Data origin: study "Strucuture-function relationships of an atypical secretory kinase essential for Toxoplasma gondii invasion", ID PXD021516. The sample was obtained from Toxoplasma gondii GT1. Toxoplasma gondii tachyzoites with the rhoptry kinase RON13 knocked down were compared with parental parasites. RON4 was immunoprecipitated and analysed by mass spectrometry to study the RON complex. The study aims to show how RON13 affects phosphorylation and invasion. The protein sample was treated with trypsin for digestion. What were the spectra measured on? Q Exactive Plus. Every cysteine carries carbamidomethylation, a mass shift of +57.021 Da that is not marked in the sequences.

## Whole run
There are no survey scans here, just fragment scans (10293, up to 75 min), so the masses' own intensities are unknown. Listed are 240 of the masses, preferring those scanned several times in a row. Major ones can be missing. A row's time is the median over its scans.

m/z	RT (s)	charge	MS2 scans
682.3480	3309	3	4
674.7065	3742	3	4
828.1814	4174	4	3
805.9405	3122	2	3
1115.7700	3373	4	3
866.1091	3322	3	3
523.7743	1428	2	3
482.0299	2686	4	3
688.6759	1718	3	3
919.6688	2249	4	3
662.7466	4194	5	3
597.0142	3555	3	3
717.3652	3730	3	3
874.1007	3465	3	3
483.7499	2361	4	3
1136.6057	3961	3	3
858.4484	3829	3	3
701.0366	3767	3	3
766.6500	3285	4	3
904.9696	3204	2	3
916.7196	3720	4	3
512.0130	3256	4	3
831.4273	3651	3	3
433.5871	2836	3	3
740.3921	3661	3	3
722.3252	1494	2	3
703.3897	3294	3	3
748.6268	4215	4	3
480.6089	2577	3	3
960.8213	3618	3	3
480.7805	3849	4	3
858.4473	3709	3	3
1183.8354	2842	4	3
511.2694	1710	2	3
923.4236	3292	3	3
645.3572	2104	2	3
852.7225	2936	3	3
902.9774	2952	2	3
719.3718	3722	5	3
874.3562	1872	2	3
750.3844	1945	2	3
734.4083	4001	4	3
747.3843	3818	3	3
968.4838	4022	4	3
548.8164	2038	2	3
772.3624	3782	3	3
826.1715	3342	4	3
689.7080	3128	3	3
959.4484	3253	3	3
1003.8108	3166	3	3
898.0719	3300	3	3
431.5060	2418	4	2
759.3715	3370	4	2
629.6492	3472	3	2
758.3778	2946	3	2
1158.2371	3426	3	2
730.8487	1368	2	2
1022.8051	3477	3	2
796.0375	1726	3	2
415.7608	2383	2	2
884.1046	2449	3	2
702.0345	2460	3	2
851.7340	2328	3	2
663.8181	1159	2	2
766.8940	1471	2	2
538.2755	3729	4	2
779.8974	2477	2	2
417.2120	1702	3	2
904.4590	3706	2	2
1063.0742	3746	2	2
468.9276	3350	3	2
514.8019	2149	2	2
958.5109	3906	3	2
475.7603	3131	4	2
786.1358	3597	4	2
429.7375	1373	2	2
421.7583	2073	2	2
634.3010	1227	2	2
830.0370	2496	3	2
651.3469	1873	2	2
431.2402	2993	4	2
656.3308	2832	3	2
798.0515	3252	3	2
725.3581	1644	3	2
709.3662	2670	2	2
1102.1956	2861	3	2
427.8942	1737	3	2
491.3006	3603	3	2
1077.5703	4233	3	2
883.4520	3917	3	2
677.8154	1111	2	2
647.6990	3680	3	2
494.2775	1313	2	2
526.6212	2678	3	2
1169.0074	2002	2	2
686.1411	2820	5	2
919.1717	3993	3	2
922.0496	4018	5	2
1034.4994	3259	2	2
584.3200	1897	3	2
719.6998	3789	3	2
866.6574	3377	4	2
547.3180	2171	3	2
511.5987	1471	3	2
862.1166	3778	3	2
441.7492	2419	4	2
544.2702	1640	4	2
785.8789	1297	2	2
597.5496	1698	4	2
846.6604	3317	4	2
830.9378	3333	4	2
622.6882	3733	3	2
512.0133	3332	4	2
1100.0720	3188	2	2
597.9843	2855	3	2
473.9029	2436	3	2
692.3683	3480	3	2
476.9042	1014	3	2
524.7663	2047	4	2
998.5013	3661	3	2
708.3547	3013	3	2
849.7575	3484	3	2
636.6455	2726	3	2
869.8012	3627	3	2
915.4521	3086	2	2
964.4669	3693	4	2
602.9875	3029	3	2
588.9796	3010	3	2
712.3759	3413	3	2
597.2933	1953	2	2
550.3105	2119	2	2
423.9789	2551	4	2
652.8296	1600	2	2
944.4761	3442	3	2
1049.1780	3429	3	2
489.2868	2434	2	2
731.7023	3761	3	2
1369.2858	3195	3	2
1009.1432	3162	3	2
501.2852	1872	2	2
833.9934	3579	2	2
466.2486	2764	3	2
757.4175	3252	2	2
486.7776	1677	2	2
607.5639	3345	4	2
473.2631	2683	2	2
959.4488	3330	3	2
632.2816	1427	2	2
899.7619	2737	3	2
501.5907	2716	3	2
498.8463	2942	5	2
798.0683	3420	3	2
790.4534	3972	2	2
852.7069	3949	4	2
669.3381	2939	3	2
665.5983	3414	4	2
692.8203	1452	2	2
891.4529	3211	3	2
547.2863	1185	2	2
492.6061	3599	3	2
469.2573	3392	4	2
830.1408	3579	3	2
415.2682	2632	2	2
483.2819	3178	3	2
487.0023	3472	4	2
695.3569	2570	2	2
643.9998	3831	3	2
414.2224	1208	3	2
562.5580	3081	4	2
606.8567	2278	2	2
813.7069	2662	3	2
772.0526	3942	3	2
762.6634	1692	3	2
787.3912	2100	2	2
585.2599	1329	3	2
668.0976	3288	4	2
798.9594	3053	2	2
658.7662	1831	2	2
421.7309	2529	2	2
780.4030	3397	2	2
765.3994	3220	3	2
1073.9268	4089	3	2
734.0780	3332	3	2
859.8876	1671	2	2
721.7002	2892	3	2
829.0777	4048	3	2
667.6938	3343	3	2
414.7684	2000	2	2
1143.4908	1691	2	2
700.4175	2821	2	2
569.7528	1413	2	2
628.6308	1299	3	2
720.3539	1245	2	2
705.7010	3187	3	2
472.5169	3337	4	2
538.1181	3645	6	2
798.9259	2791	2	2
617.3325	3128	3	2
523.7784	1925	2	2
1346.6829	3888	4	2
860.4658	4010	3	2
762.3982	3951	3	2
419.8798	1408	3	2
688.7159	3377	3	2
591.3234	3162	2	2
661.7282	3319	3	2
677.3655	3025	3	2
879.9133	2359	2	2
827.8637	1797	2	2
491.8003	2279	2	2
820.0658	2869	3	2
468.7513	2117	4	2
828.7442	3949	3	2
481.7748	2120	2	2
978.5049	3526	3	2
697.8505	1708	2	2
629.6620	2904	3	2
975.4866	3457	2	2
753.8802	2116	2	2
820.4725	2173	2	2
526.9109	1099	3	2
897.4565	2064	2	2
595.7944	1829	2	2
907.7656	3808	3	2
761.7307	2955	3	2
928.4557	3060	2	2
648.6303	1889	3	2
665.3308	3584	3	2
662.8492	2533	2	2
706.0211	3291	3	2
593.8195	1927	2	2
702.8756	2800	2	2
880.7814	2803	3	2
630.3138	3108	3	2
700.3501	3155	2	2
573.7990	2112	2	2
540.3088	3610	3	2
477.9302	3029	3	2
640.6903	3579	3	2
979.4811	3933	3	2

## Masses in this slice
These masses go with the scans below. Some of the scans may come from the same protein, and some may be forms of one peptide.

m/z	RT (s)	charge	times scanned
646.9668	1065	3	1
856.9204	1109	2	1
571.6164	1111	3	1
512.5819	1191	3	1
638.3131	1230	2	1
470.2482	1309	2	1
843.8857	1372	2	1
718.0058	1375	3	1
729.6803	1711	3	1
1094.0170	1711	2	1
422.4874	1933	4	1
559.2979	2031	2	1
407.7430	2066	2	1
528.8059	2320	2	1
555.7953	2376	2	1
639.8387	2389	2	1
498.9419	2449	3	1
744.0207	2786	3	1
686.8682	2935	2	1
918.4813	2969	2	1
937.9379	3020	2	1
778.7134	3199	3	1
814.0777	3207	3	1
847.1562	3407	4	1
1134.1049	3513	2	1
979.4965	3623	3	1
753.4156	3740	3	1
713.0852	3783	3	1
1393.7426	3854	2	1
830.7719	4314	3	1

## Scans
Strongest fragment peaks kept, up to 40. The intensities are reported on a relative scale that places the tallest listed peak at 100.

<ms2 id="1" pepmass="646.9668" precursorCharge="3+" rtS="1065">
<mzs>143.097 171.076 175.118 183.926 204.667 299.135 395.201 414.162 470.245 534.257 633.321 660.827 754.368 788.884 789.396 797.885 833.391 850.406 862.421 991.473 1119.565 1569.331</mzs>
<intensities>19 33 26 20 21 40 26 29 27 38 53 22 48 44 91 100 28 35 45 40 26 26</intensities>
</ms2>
Annotated peaks:
| m/z | ion |
|---|---|
| 414.16 | b(5)-H2O |
| 534.26 | y(5) |
| 633.32 | y(6) |
| 754.37 | y(14)²⁺ |
| 788.88 | y(15)-H2O²⁺ |
| 797.89 | y(15)²⁺ |
| 862.42 | y(8) |
| 991.47 | y(9) |
| 1119.57 | y(10) |
Proposed peptides:
1) ESGASSTAEKETQVSQGDK: 0.90

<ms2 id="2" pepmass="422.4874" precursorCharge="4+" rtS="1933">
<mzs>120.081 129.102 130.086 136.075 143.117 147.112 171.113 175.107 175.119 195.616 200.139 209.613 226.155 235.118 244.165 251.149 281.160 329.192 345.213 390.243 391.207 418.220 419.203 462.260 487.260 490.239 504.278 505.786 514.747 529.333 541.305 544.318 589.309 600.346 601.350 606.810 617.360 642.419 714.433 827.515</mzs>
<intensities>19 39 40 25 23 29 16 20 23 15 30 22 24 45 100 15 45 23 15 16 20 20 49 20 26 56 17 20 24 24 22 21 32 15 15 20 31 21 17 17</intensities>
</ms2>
Annotated peaks:
| m/z | ion |
|---|---|
| 129.10 | y(1)-H2O |
| 130.09 | y(1)-NH3 |
| 143.12 | internal GL-CO |
| 147.11 | y(1) |
| 171.11 | internal GL |
| 209.61 | b(4)-H2O²⁺ |
| 226.16 | y(2)-H2O |
| 244.17 | y(2) |
| 251.15 | internal LH |
| 281.16 | b(3)-H2O |
| 345.21 | y(3) |
| 390.24 | y(7)²⁺ |
| 418.22 | b(4)-H2O |
| 419.20 | b(4)-NH3 |
| 490.24 | b(5)-NH3 |
| 505.79 | y(10)²⁺ |
| 514.75 | b(11)-NH3²⁺ |
| 529.33 | y(5) |
| 541.31 | y(11)²⁺ |
| 589.31 | b(6)-NH3 |
| 606.81 | b(13)-NH3²⁺ |
| 617.36 | y(13)-H2O²⁺ |
| 642.42 | y(6) |
Proposed peptides:
1) QGLHAVASSGHLALTPK: 0.99

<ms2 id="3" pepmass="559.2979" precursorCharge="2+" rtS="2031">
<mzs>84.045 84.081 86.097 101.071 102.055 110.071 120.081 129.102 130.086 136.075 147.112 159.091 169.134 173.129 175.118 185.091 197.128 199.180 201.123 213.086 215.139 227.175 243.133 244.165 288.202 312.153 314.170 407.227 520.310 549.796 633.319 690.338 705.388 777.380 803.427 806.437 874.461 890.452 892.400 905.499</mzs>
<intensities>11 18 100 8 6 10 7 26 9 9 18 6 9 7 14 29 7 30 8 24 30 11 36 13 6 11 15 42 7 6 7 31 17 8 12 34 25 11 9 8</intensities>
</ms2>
Annotated peaks:
| m/z | ion |
|---|---|
| 84.05 | imm Q-NH3 |
| 84.08 | imm K-NH3 |
| 86.10 | imm L/I |
| 101.07 | imm Q |
| 129.10 | y(1)-H2O |
| 130.09 | y(1)-NH3 |
| 136.08 | imm Y |
| 147.11 | y(1) |
| 169.13 | internal PV-CO |
| 173.13 | internal VT-CO |
| 185.09 | a(2) |
| 197.13 | internal PV |
| 201.12 | internal VT |
| 213.09 | b(2) |
| 312.15 | b(3) |
| 407.23 | y(3) |
| 520.31 | y(4) |
| 705.39 | y(6) |
| 806.44 | y(7) |
| 905.50 | y(8) |
Proposed peptides:
1) DPVTGQLPYK: 0.99

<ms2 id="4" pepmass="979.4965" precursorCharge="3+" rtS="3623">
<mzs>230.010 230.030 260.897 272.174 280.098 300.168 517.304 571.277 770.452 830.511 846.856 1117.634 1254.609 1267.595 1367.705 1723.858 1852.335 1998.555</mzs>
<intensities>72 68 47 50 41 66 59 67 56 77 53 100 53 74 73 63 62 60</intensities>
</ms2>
Annotated peaks:
| m/z | ion |
|---|---|
| 272.17 | a(2) |
| 300.17 | b(2) |
| 517.30 | y(4) |
| 830.51 | y(7) |
| 1117.63 | y(9) |
| 1367.71 | y(11) |
| 1723.86 | y(15) |
Proposed peptides:
1) LWVGEASTPSANPSATSYTWSLLQTLR: 0.60

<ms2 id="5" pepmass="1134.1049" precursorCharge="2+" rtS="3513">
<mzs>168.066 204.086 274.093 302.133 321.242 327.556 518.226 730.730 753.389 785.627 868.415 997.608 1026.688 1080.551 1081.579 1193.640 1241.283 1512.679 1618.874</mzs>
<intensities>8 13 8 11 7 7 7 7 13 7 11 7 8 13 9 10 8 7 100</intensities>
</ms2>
Annotated peaks:
| m/z | ion |
|---|---|
| 302.13 | b(3) |
| 518.23 | b(5)-H2O |
| 753.39 | y(6) |
| 868.42 | y(7) |
| 1080.55 | y(9) |
| 1081.58 | y(20)-H2O²⁺ |
| 1193.64 | y(10) |
| 1618.87 | y(15) |
Proposed peptides:
1) SVDFSIPAGTVILVDNYSLTR: 0.90

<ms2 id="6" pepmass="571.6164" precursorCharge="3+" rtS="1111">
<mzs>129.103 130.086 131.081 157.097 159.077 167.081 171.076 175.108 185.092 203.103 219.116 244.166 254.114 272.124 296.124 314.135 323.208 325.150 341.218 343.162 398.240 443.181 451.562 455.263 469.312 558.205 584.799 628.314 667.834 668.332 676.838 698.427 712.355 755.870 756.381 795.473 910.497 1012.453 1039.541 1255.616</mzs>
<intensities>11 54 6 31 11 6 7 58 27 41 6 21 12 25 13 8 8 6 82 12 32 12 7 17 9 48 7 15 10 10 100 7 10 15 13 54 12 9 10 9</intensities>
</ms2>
Annotated peaks:
| m/z | ion |
|---|---|
| 129.10 | y(1)-H2O |
| 130.09 | y(1)-NH3 |
| 131.08 | internal SA-CO |
| 159.08 | internal SA |
| 175.11 | a(2) |
| 185.09 | b(2)-H2O |
| 203.10 | b(2) |
| 244.17 | y(2) |
| 272.12 | b(3)-H2O |
| 296.12 | internal PSE-H2O |
| 314.14 | internal PSE |
| 323.21 | y(3)-H2O |
| 341.22 | y(3) |
| 343.16 | b(4)-H2O |
| 398.24 | y(7)²⁺ |
| 455.26 | internal PTQK |
| 469.31 | y(4) |
| 558.21 | internal PSEED |
| 584.80 | y(10)²⁺ |
| 628.31 | y(11)²⁺ |
| 667.83 | y(12)-H2O²⁺ |
| 668.33 | y(12)-NH3²⁺ |
| 676.84 | y(12)²⁺ |
| 698.43 | y(6) |
| 712.36 | y(13)²⁺ |
| 755.87 | y(14)²⁺ |
| 795.47 | y(7) |
| 910.50 | y(8) |
| 1039.54 | y(9) |
| 1255.62 | y(11) |
Proposed peptides:
1) TTSAPSEEDPTQKPPK: 0.99

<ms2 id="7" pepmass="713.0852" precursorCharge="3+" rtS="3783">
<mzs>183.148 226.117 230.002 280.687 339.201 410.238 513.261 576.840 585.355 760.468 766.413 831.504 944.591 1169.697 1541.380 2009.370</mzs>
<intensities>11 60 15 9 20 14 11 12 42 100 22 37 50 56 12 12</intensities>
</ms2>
Annotated peaks:
| m/z | ion |
|---|---|
| 226.12 | internal PQ |
| 339.20 | internal PQL |
| 410.24 | internal LAPQ |
| 513.26 | b(5) |
| 576.84 | y(10)-NH3²⁺ |
| 585.36 | y(10)²⁺ |
| 760.47 | y(6) |
| 766.41 | b(8)-H2O |
| 831.50 | y(7) |
| 944.59 | y(8) |
| 1169.70 | y(10) |
Proposed peptides:
1) QAALELASLAPQLAPILYVR: 0.90

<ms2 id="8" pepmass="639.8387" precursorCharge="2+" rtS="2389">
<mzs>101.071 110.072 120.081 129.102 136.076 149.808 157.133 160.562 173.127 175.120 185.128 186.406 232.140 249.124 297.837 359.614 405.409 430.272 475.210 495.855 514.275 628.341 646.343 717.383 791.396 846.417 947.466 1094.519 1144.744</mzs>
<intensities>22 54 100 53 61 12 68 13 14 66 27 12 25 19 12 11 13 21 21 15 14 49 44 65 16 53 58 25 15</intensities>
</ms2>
Annotated peaks:
| m/z | ion |
|---|---|
| 120.08 | imm F |
| 157.13 | a(2) |
| 175.12 | y(1) |
| 185.13 | b(2) |
| 232.14 | y(2) |
| 430.27 | y(4) |
| 628.34 | y(6)-H2O |
| 646.34 | y(6) |
| 717.38 | y(7) |
| 846.42 | y(8) |
| 947.47 | y(9) |
| 1094.52 | y(10) |
Proposed peptides:
1) AIFTEASEVVGR: 0.99

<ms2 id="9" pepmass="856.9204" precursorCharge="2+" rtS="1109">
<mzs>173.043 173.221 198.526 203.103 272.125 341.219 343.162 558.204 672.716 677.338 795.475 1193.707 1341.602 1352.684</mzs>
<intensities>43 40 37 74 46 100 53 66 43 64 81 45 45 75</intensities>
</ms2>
The same neutral mass as scan 6, in a different charge state and at about the same time. The peaks in common include scan 6's b(2), y(3) and y(7).
Annotated peaks:
| m/z | ion |
|---|---|
| 203.10 | b(2) |
| 272.13 | b(3)-H2O |
| 341.22 | y(3) |
| 343.16 | b(4)-H2O |
| 558.20 | internal PSEED |
| 795.48 | y(7) |
| 1352.68 | y(12) |
Proposed peptides:
1) TTSAPSEEDPTQKPPK: 0.90

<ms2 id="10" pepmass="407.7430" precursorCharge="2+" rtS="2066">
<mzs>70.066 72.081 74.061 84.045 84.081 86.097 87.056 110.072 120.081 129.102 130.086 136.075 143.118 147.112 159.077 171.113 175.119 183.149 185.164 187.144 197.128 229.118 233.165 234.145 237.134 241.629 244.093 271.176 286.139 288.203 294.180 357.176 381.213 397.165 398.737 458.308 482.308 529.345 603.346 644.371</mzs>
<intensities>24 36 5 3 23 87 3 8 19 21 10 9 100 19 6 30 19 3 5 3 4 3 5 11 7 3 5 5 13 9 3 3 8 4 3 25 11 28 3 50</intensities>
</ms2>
Annotated peaks:
| m/z | ion |
|---|---|
| 86.10 | imm L/I |
| 143.12 | a(2) |
| 171.11 | b(2) |
| 175.12 | y(1) |
| 229.12 | internal LD |
| 244.09 | internal DAG |
| 271.18 | y(2)-NH3 |
| 286.14 | b(3) |
| 288.20 | y(2) |
| 357.18 | b(4) |
| 398.74 | p-H2O²⁺ |
| 458.31 | y(4) |
| 529.35 | y(5) |
| 644.37 | y(6) |
Proposed peptides:
1) GLDAGLIR: 0.99

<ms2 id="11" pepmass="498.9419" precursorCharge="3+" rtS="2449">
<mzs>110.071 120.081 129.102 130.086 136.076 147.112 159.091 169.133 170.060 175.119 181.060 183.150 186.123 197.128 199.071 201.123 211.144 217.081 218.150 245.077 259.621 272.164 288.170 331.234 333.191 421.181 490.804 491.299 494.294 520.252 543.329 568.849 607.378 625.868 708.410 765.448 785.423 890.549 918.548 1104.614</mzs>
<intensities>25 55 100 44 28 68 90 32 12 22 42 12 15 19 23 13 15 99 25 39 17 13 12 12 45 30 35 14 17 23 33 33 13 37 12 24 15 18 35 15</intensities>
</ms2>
Annotated peaks:
| m/z | ion |
|---|---|
| 129.10 | y(1)-H2O |
| 130.09 | y(1)-NH3 |
| 147.11 | y(1) |
| 159.09 | imm W |
| 183.15 | internal PL-CO |
| 211.14 | internal PL |
| 217.08 | a(2) |
| 245.08 | b(2) |
| 272.16 | y(4)²⁺ |
| 333.19 | y(2) |
| 490.80 | y(8)²⁺ |
| 543.33 | y(4) |
| 568.85 | y(10)²⁺ |
| 625.87 | y(11)²⁺ |
Proposed peptides:
1) DENGVARPLPLWK: 0.99

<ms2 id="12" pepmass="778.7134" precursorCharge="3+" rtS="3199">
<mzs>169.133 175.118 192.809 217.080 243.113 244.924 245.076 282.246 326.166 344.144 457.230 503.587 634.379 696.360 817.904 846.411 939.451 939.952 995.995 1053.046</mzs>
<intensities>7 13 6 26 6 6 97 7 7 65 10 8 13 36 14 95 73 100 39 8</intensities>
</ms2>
Annotated peaks:
| m/z | ion |
|---|---|
| 175.12 | y(1) |
| 217.08 | a(2) |
| 245.08 | b(2) |
| 344.14 | b(3) |
| 457.23 | b(4) |
| 634.38 | y(5) |
| 696.36 | y(12)²⁺ |
| 817.90 | y(14)²⁺ |
| 846.41 | y(15)²⁺ |
| 939.45 | y(16)²⁺ |
| 939.95 | y(16)²⁺ M+1 |
| 996.00 | y(17)²⁺ |
Proposed peptides:
1) DEVLWGQDANVFNPDRFVGR: 0.90

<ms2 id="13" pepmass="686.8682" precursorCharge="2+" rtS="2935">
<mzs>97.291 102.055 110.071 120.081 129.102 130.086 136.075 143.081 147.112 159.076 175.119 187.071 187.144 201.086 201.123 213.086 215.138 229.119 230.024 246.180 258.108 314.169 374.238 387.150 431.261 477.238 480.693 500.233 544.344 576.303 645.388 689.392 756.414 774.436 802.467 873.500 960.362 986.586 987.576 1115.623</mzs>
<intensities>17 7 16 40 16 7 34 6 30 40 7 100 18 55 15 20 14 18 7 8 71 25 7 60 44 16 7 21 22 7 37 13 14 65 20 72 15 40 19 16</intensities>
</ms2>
Annotated peaks:
| m/z | ion |
|---|---|
| 102.06 | imm E |
| 129.10 | y(1)-H2O |
| 130.09 | y(1)-NH3 |
| 143.08 | internal AA |
| 147.11 | y(1) |
| 159.08 | a(2) |
| 187.07 | b(2) |
| 187.14 | internal TL-CO |
| 201.09 | internal AE |
| 201.12 | internal VE-CO |
| 215.14 | internal TL |
| 229.12 | internal VE |
| 246.18 | y(2) |
| 258.11 | b(3) |
| 314.17 | internal AEL |
| 374.24 | y(3) |
| 387.15 | b(4) |
| 431.26 | y(4) |
| 500.23 | b(5) |
| 544.34 | y(5) |
| 645.39 | y(6) |
| 774.44 | y(7) |
| 873.50 | y(8) |
| 986.59 | y(9) |
| 1115.62 | y(10) |
Proposed peptides:
1) DAAELVETLGQVK: 0.99

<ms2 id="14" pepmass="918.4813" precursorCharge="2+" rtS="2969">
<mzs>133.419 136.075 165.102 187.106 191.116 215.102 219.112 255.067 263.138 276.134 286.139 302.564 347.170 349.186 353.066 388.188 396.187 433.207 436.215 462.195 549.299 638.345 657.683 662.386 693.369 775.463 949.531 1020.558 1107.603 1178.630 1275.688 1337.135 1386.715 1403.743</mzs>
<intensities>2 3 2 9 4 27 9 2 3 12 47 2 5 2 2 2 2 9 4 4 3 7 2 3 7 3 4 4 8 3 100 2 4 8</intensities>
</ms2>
Annotated peaks:
| m/z | ion |
|---|---|
| 187.11 | a(2) |
| 191.12 | internal AF-CO |
| 215.10 | b(2) |
| 219.11 | internal AF |
| 276.13 | internal FQ |
| 286.14 | b(3) |
| 347.17 | internal AFQ |
| 349.19 | y(3) |
| 433.21 | b(4) |
| 436.22 | y(4) |
| 549.30 | y(5) |
| 638.35 | y(13)²⁺ |
| 662.39 | y(6) |
| 693.37 | y(14)-H2O²⁺ |
| 775.46 | y(7) |
| 949.53 | y(9) |
| 1020.56 | y(10) |
| 1107.60 | y(11) |
| 1178.63 | y(12) |
| 1275.69 | y(13) |
| 1386.72 | y(14)-NH3 |
| 1403.74 | y(14) |
Proposed peptides:
1) DVAFQPASASSLLLSSSR: 0.99

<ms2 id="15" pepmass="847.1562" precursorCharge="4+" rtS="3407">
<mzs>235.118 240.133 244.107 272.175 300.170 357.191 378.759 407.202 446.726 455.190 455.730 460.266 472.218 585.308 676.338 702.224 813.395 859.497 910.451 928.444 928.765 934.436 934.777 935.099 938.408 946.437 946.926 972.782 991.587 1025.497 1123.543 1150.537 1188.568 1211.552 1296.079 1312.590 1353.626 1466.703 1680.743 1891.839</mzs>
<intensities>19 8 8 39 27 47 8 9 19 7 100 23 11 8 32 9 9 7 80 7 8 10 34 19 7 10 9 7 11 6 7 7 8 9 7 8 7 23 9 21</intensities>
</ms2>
Annotated peaks:
| m/z | ion |
|---|---|
| 235.12 | internal PH |
| 244.11 | internal WG |
| 272.18 | a(2) |
| 300.17 | b(2) |
| 357.19 | b(3) |
| 407.20 | y(6)²⁺ |
| 446.73 | y(7)-H2O²⁺ |
| 455.73 | y(7)²⁺ |
| 460.27 | y(3) |
| 472.22 | internal WGLD |
| 585.31 | b(5) |
| 676.34 | y(5) |
| 813.40 | y(6) |
| 910.45 | y(7) |
| 934.44 | y(23)³⁺ |
| 972.78 | y(24)³⁺ |
| 1123.54 | y(18)²⁺ |
| 1211.55 | y(10) |
| 1312.59 | y(11) |
Proposed peptides:
1) IWGLDPNSQEWQQLHQLTDADPHTDWVR: 0.90

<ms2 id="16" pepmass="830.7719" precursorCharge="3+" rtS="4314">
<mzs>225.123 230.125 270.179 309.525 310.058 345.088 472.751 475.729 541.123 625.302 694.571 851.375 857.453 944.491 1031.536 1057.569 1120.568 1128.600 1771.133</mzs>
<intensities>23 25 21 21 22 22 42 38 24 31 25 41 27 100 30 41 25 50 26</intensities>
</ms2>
Annotated peaks:
| m/z | ion |
|---|---|
| 472.75 | y(9)²⁺ |
| 851.38 | b(8) |
| 857.45 | y(8) |
| 944.49 | y(9) |
| 1057.57 | y(10) |
| 1128.60 | y(11) |
Proposed peptides:
1) NPQDPADIVADLLALSGFAHQAVK: 0.60

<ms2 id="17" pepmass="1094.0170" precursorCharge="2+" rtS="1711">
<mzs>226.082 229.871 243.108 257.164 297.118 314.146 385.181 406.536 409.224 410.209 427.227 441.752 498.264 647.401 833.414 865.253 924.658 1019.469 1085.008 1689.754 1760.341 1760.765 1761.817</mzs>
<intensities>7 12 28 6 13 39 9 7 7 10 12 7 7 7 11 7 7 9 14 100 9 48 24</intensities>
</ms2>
Annotated peaks:
| m/z | ion |
|---|---|
| 226.08 | b(2)-NH3 |
| 243.11 | b(2) |
| 297.12 | b(3)-NH3 |
| 314.15 | b(3) |
| 409.22 | b(4)-H2O |
| 427.23 | b(4) |
| 498.26 | b(5) |
| 833.41 | y(8) |
| 1019.47 | y(10) |
| 1085.01 | p-H2O²⁺ |
| 1689.75 | y(16) |
Proposed peptides:
1) QNAIAPTENTQGEGSGLESQR: 0.90

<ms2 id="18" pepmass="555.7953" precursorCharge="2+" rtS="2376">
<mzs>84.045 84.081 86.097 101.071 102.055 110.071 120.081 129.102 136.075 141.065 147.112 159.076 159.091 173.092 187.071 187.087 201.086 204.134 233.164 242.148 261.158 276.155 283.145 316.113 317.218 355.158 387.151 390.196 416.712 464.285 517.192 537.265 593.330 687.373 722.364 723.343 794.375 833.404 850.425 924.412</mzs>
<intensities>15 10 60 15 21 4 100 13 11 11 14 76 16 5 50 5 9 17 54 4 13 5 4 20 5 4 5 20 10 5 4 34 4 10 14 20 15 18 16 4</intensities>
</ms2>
Annotated peaks:
| m/z | ion |
|---|---|
| 84.05 | imm E-H2O |
| 84.08 | imm K-NH3 |
| 86.10 | imm L/I |
| 101.07 | imm Q |
| 102.06 | imm E |
| 120.08 | imm F |
| 129.10 | y(1)-H2O |
| 147.11 | y(1) |
| 204.13 | y(2) |
| 233.16 | a(2) |
| 242.15 | internal LQ |
| 261.16 | b(2) |
| 317.22 | y(3) |
| 387.15 | internal QEE |
| 416.71 | y(7)-H2O²⁺ |
| 464.29 | y(4) |
| 593.33 | y(5) |
| 722.36 | y(6) |
| 794.38 | b(6) |
| 833.40 | y(7)-NH3 |
| 850.43 | y(7) |
Proposed peptides:
1) FLQEEFIGK: 0.99

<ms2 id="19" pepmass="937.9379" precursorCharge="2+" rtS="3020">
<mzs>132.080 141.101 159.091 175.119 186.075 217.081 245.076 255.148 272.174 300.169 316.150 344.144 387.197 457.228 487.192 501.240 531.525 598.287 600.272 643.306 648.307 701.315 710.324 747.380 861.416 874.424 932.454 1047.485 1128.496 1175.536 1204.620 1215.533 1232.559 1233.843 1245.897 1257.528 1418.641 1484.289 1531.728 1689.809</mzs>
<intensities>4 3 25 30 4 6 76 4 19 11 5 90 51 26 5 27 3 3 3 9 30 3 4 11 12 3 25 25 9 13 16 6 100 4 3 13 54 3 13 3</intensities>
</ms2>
Compared with scan 12, this peptide measures about 459.26 Da lighter. The peaks in common include scan 12's b(2), b(3), b(4) and y(1).
Annotated peaks:
| m/z | ion |
|---|---|
| 159.09 | imm W |
| 175.12 | y(1) |
| 217.08 | a(2) |
| 245.08 | b(2) |
| 272.17 | internal LW-CO |
| 300.17 | internal LW |
| 316.15 | a(3) |
| 344.14 | b(3) |
| 387.20 | y(3) |
| 457.23 | b(4) |
| 487.19 | internal WGQD |
| 501.24 | y(4) |
| 643.31 | b(5) |
| 648.31 | y(5) |
| 701.32 | y(12)-NH3²⁺ |
| 747.38 | y(6) |
| 861.42 | y(7) |
| 932.45 | y(8) |
| 1047.49 | y(9) |
| 1128.50 | b(10) |
| 1175.54 | y(10) |
| 1215.53 | y(11)-NH3 |
| 1232.56 | y(11) |
| 1418.64 | y(12) |
| 1531.73 | y(13) |
Proposed peptides:
1) DEVLWGQDANVFNPDR: 0.99

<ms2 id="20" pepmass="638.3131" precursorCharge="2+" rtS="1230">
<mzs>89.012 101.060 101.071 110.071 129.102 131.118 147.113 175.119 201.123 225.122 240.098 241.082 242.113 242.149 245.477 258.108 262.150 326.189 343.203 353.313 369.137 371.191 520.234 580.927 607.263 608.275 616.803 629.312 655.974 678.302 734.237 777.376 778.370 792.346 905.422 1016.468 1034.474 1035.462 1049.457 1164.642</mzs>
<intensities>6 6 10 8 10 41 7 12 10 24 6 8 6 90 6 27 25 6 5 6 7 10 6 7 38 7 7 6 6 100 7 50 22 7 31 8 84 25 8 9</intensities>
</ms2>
Annotated peaks:
| m/z | ion |
|---|---|
| 101.07 | imm Q |
| 175.12 | y(1) |
| 225.12 | b(2)-NH3 |
| 240.10 | internal QE-H2O |
| 242.15 | b(2) |
| 258.11 | internal QE |
| 262.15 | y(2) |
| 371.19 | b(3) |
| 520.23 | y(4) |
| 607.26 | y(5) |
| 629.31 | p-H2O²⁺ |
| 678.30 | y(6) |
| 777.38 | y(7) |
| 905.42 | y(8) |
| 1016.47 | y(9)-H2O |
| 1034.47 | y(9) |
Proposed peptides:
1) LQEQVASEESR: 0.99

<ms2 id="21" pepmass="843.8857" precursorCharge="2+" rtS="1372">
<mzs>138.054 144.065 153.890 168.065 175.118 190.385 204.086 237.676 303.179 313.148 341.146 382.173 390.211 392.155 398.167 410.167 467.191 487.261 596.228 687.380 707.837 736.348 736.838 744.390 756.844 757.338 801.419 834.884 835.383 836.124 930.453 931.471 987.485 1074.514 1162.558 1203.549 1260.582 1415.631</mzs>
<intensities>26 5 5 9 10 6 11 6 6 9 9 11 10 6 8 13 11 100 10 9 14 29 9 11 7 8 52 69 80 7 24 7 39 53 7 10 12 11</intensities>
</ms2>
Annotated peaks:
| m/z | ion |
|---|---|
| 175.12 | y(1) |
| 303.18 | y(2) |
| 313.15 | internal PSQ |
| 341.15 | internal PGGE |
| 390.21 | y(3) |
| 410.17 | b(5)-NH3 |
| 467.19 | b(6)-NH3 |
| 487.26 | y(4) |
| 596.23 | b(7)-NH3 |
| 687.38 | y(6) |
| 707.84 | y(15)²⁺ |
| 736.35 | y(16)²⁺ |
| 744.39 | y(7) |
| 801.42 | y(8) |
| 834.88 | p-H2O²⁺ |
| 835.38 | p-NH3²⁺ |
| 930.45 | y(9) |
| 987.49 | y(10) |
| 1074.51 | y(11) |
| 1203.55 | y(12) |
| 1260.58 | y(13) |
Proposed peptides:
1) QSGPGGESGEGGSLPSQR: 0.99

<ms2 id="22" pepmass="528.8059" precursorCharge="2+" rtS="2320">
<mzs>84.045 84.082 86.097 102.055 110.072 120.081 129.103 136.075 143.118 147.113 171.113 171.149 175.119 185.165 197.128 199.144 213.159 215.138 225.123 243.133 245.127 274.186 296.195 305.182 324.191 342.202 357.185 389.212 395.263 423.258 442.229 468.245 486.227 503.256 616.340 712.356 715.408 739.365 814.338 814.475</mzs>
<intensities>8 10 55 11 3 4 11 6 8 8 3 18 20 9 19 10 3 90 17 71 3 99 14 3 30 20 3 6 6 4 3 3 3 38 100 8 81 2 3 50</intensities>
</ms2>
Annotated peaks:
| m/z | ion |
|---|---|
| 84.05 | imm E-H2O |
| 86.10 | imm L/I |
| 102.06 | a(1) |
| 171.15 | internal VV-CO |
| 175.12 | y(1) |
| 185.17 | internal LV-CO |
| 199.14 | internal VV |
| 213.16 | internal LV |
| 215.14 | a(2) |
| 225.12 | b(2)-H2O |
| 243.13 | b(2) |
| 274.19 | y(2) |
| 324.19 | b(3)-H2O |
| 342.20 | b(3) |
| 389.21 | y(3) |
| 423.26 | b(4)-H2O |
| 442.23 | internal VLND |
| 486.23 | y(4)-NH3 |
| 503.26 | y(4) |
| 616.34 | y(5) |
| 715.41 | y(6) |
| 814.48 | y(7) |
Proposed peptides:
1) ELVVLNDVR: 0.99

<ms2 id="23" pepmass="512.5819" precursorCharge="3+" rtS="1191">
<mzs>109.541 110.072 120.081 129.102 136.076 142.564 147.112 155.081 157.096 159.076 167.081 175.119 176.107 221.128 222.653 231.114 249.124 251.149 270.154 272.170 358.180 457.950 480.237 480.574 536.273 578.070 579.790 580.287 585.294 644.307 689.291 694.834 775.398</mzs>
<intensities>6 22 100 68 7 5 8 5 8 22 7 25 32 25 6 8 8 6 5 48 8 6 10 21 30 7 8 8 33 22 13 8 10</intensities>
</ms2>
Annotated peaks:
| m/z | ion |
|---|---|
| 120.08 | imm F |
| 175.12 | y(1) |
| 221.13 | a(2) |
| 231.11 | b(2)-H2O |
| 249.12 | b(2) |
| 272.17 | y(2) |
| 536.27 | y(10)²⁺ |
| 579.79 | y(11)²⁺ |
| 580.29 | y(11)²⁺ M+1 |
| 585.29 | y(5) |
| 644.31 | y(12)²⁺ |
| 694.83 | y(13)²⁺ |
Proposed peptides:
1) FTESPSSSKPSEPR: 0.99

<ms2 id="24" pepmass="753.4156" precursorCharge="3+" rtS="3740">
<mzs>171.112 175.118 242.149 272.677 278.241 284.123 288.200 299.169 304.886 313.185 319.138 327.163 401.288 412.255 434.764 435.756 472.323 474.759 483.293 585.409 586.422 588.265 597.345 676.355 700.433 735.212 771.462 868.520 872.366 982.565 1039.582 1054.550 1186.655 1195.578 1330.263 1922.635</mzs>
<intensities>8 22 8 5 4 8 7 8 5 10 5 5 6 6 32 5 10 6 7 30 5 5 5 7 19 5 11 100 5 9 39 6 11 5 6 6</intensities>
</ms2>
Annotated peaks:
| m/z | ion |
|---|---|
| 171.11 | b(2) |
| 175.12 | y(1) |
| 242.15 | b(3) |
| 284.12 | internal PAD |
| 288.20 | y(2) |
| 299.17 | b(4) |
| 313.19 | internal AGLA |
| 319.14 | internal FGN |
| 401.29 | y(3) |
| 412.26 | b(5) |
| 434.76 | y(8)²⁺ |
| 472.32 | y(4) |
| 483.29 | b(6) |
| 585.41 | y(5) |
| 700.43 | y(6) |
| 771.46 | y(7) |
| 868.52 | y(8) |
| 982.57 | y(9) |
| 1039.58 | y(10) |
| 1054.55 | b(13)-H2O |
| 1186.66 | y(11) |
Proposed peptides:
1) AVAGLAAGGLGSFFGNPADLALIR: 0.99

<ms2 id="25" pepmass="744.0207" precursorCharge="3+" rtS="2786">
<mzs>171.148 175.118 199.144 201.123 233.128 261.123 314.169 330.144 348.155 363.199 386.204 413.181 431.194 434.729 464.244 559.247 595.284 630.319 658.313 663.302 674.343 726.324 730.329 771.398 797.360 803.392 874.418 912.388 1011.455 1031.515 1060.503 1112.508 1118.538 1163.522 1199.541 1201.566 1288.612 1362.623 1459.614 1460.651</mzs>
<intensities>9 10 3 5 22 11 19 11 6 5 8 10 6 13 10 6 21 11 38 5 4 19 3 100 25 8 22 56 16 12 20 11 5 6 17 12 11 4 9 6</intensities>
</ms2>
Annotated peaks:
| m/z | ion |
|---|---|
| 175.12 | y(1) |
| 201.12 | internal TV |
| 233.13 | internal PY-CO |
| 261.12 | internal PY |
| 330.14 | internal PYS-H2O |
| 348.16 | internal PYS |
| 363.20 | y(3) |
| 386.20 | b(7)²⁺ |
| 434.73 | b(8)²⁺ |
| 464.24 | y(4) |
| 559.25 | b(5) |
| 595.28 | y(5) |
| 630.32 | a(6) |
| 658.31 | b(6) |
| 726.32 | y(6) |
| 730.33 | y(13)²⁺ |
| 771.40 | b(7) |
| 797.36 | y(7) |
| 912.39 | y(8) |
| 1011.46 | y(9) |
| 1031.52 | b(9) |
| 1112.51 | y(10) |
| 1118.54 | b(10) |
| 1199.54 | y(11) |
| 1201.57 | b(11)-H2O |
Proposed peptides:
1) RDETGVLPYSTVDAMMTTSR: 0.99

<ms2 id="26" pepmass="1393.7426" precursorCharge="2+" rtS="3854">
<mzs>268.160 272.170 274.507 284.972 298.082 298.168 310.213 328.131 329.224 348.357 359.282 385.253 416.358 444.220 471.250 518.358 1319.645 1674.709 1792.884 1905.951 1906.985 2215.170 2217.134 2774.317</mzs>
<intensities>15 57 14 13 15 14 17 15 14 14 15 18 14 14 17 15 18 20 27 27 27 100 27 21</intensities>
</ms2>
Annotated peaks:
| m/z | ion |
|---|---|
| 268.16 | b(3)-H2O |
| 272.17 | y(2) |
| 385.25 | y(3) |
| 471.25 | b(5) |
| 1319.65 | y(11) |
| 1792.88 | y(15) |
| 1905.95 | y(16) |
| 2215.17 | y(19) |
Proposed peptides:
1) SVVNATPVILTQMLDETNQYALLPR: 0.90

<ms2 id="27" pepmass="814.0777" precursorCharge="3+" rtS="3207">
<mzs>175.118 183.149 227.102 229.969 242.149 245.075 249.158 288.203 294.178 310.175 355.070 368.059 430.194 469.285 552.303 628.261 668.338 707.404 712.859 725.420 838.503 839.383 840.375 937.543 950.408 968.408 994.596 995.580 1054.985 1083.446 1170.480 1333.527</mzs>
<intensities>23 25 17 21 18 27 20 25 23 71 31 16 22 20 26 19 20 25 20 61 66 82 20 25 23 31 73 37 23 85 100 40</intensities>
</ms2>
Annotated peaks:
| m/z | ion |
|---|---|
| 183.15 | a(2) |
| 245.08 | internal DE |
| 310.18 | y(2) |
| 552.30 | y(4) |
| 707.40 | b(7)-H2O |
| 725.42 | b(7) |
| 838.50 | b(8) |
| 839.38 | y(7) |
| 950.41 | y(8)-H2O |
| 968.41 | y(8) |
| 994.60 | b(10) |
| 1083.45 | y(9) |
| 1170.48 | y(10) |
| 1333.53 | y(11) |
Proposed peptides:
1) LPLTQTALVGLYSDEGDDELYK: 0.90

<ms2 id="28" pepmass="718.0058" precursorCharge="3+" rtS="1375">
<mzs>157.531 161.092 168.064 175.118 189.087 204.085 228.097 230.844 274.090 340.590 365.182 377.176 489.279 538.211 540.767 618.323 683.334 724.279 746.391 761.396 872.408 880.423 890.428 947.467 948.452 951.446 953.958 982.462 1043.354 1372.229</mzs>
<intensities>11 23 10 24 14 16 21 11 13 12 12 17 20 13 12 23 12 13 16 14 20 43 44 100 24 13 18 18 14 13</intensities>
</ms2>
Annotated peaks:
| m/z | ion |
|---|---|
| 161.09 | a(2) |
| 175.12 | y(1) |
| 189.09 | b(2) |
| 228.10 | b(3)-H2O |
| 365.18 | y(6)-NH3²⁺ |
| 489.28 | y(4) |
| 618.32 | y(5) |
| 746.39 | y(6) |
| 872.41 | y(8)-H2O |
| 880.42 | y(18)²⁺ |
| 890.43 | y(8) |
| 947.47 | y(9) |
| 953.96 | y(19)²⁺ |
| 982.46 | y(20)²⁺ |
Proposed peptides:
1) STGFGGEKGQGAQGGSQENSLR: 0.90

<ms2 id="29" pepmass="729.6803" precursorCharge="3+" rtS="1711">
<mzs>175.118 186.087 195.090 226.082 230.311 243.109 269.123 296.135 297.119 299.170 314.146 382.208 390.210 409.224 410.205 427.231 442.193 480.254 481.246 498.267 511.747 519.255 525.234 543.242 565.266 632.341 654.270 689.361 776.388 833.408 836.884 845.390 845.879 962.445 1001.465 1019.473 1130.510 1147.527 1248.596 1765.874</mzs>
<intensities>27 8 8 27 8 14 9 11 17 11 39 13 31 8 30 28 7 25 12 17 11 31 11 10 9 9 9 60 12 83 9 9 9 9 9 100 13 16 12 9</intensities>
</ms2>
The same neutral mass as scan 17, at another charge and at about the same time. Recurring here: that scan's b(2), b(3), b(4), b(5), y(8) and y(10).
Annotated peaks:
| m/z | ion |
|---|---|
| 175.12 | y(1) |
| 186.09 | internal NA |
| 226.08 | b(2)-NH3 |
| 243.11 | b(2) |
| 296.14 | b(3)-H2O |
| 297.12 | b(3)-NH3 |
| 299.17 | internal NAI |
| 314.15 | b(3) |
| 390.21 | y(3) |
| 409.22 | b(4)-H2O |
| 410.21 | b(4)-NH3 |
| 427.23 | b(4) |
| 442.19 | internal PTEN |
| 480.25 | b(5)-H2O |
| 481.25 | b(5)-NH3 |
| 498.27 | b(5) |
| 519.26 | y(4) |
| 543.24 | internal PTENT |
| 565.27 | y(11)-H2O²⁺ |
| 632.34 | y(5) |
| 689.36 | y(6) |
| 776.39 | y(7) |
| 833.41 | y(8) |
| 836.88 | y(16)-NH3²⁺ |
| 845.39 | y(16)²⁺ |
| 962.45 | y(9) |
| 1001.47 | y(10)-H2O |
| 1019.47 | y(10) |
| 1130.51 | y(11)-NH3 |
| 1147.53 | y(11) |
| 1248.60 | y(12) |
Proposed peptides:
1) QNAIAPTENTQGEGSGLESQR: 0.99

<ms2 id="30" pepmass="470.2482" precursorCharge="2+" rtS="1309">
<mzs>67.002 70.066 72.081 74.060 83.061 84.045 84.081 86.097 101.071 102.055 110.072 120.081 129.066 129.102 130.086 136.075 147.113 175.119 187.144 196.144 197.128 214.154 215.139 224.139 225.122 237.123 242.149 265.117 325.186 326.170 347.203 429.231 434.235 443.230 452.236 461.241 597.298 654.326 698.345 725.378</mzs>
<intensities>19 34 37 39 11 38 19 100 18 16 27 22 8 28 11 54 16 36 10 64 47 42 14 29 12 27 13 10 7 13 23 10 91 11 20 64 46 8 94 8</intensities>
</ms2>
Annotated peaks:
| m/z | ion |
|---|---|
| 74.06 | imm T |
| 84.05 | imm Q-NH3 |
| 86.10 | imm L/I |
| 101.07 | a(1) |
| 136.08 | imm Y |
| 175.12 | y(1) |
| 187.14 | internal LT-CO |
| 197.13 | internal LT-H2O |
| 214.15 | a(2) |
| 215.14 | internal LT |
| 224.14 | b(2)-H2O |
| 225.12 | b(2)-NH3 |
| 237.12 | internal TY-CO |
| 242.15 | b(2) |
| 265.12 | internal TY |
| 325.19 | b(3)-H2O |
| 326.17 | b(3)-NH3 |
| 347.20 | y(3) |
| 434.24 | y(4) |
| 461.24 | p-H2O²⁺ |
| 597.30 | y(5) |
| 698.35 | y(6) |
Proposed peptides:
1) QLTYSTAR: 0.99

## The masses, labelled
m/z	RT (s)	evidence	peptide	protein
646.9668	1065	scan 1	ESGASSTAEKETQVSQGDK	ThiF family protein (S7W1Y2)
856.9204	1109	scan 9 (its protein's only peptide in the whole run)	TTSAPSEEDPTQKPPK	Uncharacterized protein (A0A125YG17) (rests on one peptide)
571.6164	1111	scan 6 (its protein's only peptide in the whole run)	TTSAPSEEDPTQKPPK	Uncharacterized protein (A0A125YG17) (rests on one peptide)
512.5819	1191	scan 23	FTESPSSSKPSEPR	Putative adenylate cyclase (S7WDA0)
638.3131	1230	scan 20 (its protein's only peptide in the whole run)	LQEQVASEESR	Ribosomal RNA-processing protein 14/surfeit locus protein 6 C-terminal domain-containing protein (A0A125YJ31) (rests on one peptide)
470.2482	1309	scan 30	QLTYSTAR	2-oxoglutarate/malate translocase OMT (S7V4E3)
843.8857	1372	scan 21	QSGPGGESGEGGSLPSQR	Putative adenylate cyclase (S7WDA0)
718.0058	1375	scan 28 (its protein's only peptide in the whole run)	STGFGGEKGQGAQGGSQENSLR	Transmembrane protein (S7VY25) (rests on one peptide)
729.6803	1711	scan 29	QNAIAPTENTQGEGSGLESQR	ThiF family protein (S7W1Y2)
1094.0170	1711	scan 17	QNAIAPTENTQGEGSGLESQR	ThiF family protein (S7W1Y2)
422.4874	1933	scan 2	QGLHAVASSGHLALTPK	Cytochrome p450 superfamily protein (S7UM31)
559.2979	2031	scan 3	DPVTGQLPYK	2-oxoglutarate/malate translocase OMT (S7V4E3)
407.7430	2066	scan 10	GLDAGLIR	2-oxoglutarate/malate translocase OMT (S7V4E3)
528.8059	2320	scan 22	ELVVLNDVR	Cytochrome p450 superfamily protein (S7UM31)
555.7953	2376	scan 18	FLQEEFIGK	CRAL/TRIO domain-containing protein (S7V163)
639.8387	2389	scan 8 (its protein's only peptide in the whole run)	AIFTEASEVVGR	Acyl transferase domain-containing protein (S7WCL6) (rests on one peptide)
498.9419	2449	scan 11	DENGVARPLPLWK	2-oxoglutarate/malate translocase OMT (S7V4E3)
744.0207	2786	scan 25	RDETGVLPYSTVDAMMTTSR	Cytochrome p450 superfamily protein (S7UM31)
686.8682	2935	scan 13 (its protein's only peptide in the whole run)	DAAELVETLGQVK	Putative subunit of proteaseome activator complex (S7WG14) (rests on one peptide)
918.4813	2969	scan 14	DVAFQPASASSLLLSSSR	WD domain, G-beta repeat-containing protein (A0A125YTV7)
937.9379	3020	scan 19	DEVLWGQDANVFNPDR	Cytochrome p450 superfamily protein (S7UM31)
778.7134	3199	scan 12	DEVLWGQDANVFNPDRFVGR	Cytochrome p450 superfamily protein (S7UM31)
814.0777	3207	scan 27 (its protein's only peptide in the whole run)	LPLTQTALVGLYSDEGDDELYK	Transmembrane protein (A0A125YSI3) (rests on one peptide)
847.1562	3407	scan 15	IWGLDPNSQEWQQLHQLTDADPHTDWVR	WD domain, G-beta repeat-containing protein (A0A125YTV7)
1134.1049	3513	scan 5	SVDFSIPAGTVILVDNYSLTR	Cytochrome p450 superfamily protein (S7UM31)
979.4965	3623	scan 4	LWVGEASTPSANPSATSYTWSLLQTLR (uncertain)	WD domain, G-beta repeat-containing protein (A0A125YTV7), if the peptide is right
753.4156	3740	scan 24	AVAGLAAGGLGSFFGNPADLALIR	2-oxoglutarate/malate translocase OMT (S7V4E3)
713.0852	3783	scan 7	QAALELASLAPQLAPILYVR	Uncharacterized protein (S7UZK3)
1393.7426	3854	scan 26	SVVNATPVILTQMLDETNQYALLPR	Cytochrome p450 superfamily protein (S7UM31)
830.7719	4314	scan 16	NPQDPADIVADLLALSGFAHQAVK (uncertain)	Uncharacterized protein (S7UZK3), if the peptide is right

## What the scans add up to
- Scans 1, 17 and 29: 2 peptides of ThiF family protein (TGGT1_311500, S7W1Y2). These scans cover residues 414-434 and 727-745 of its 845 residues.
- Scans 2, 5, 12, 19, 22, 25 and 26: 7 peptides of Cytochrome p450 superfamily protein (TGGT1_315770, S7UM31). These scans cover residues 211-219, 243-279, 312-336 and 442-482 of its 553 residues.
- Scans 3, 10, 11, 24 and 30: 5 peptides of 2-oxoglutarate/malate translocase OMT (TGGT1_274060, S7V4E3). These scans cover residues 86-101, 119-131, 133-156 and 261-270 of its 323 residues.
- Scans 14 and 15: 2 peptides of WD domain, G-beta repeat-containing protein (TGGT1_201700, A0A125YTV7). These scans cover residues 223-268 of its 654 residues. Scan 4 may belong here too.
- Scans 21 and 23: 2 peptides of Putative adenylate cyclase (TGGT1_270865, S7WDA0). These scans cover residues 1339-1356 and 1835-1848 of its 2040 residues.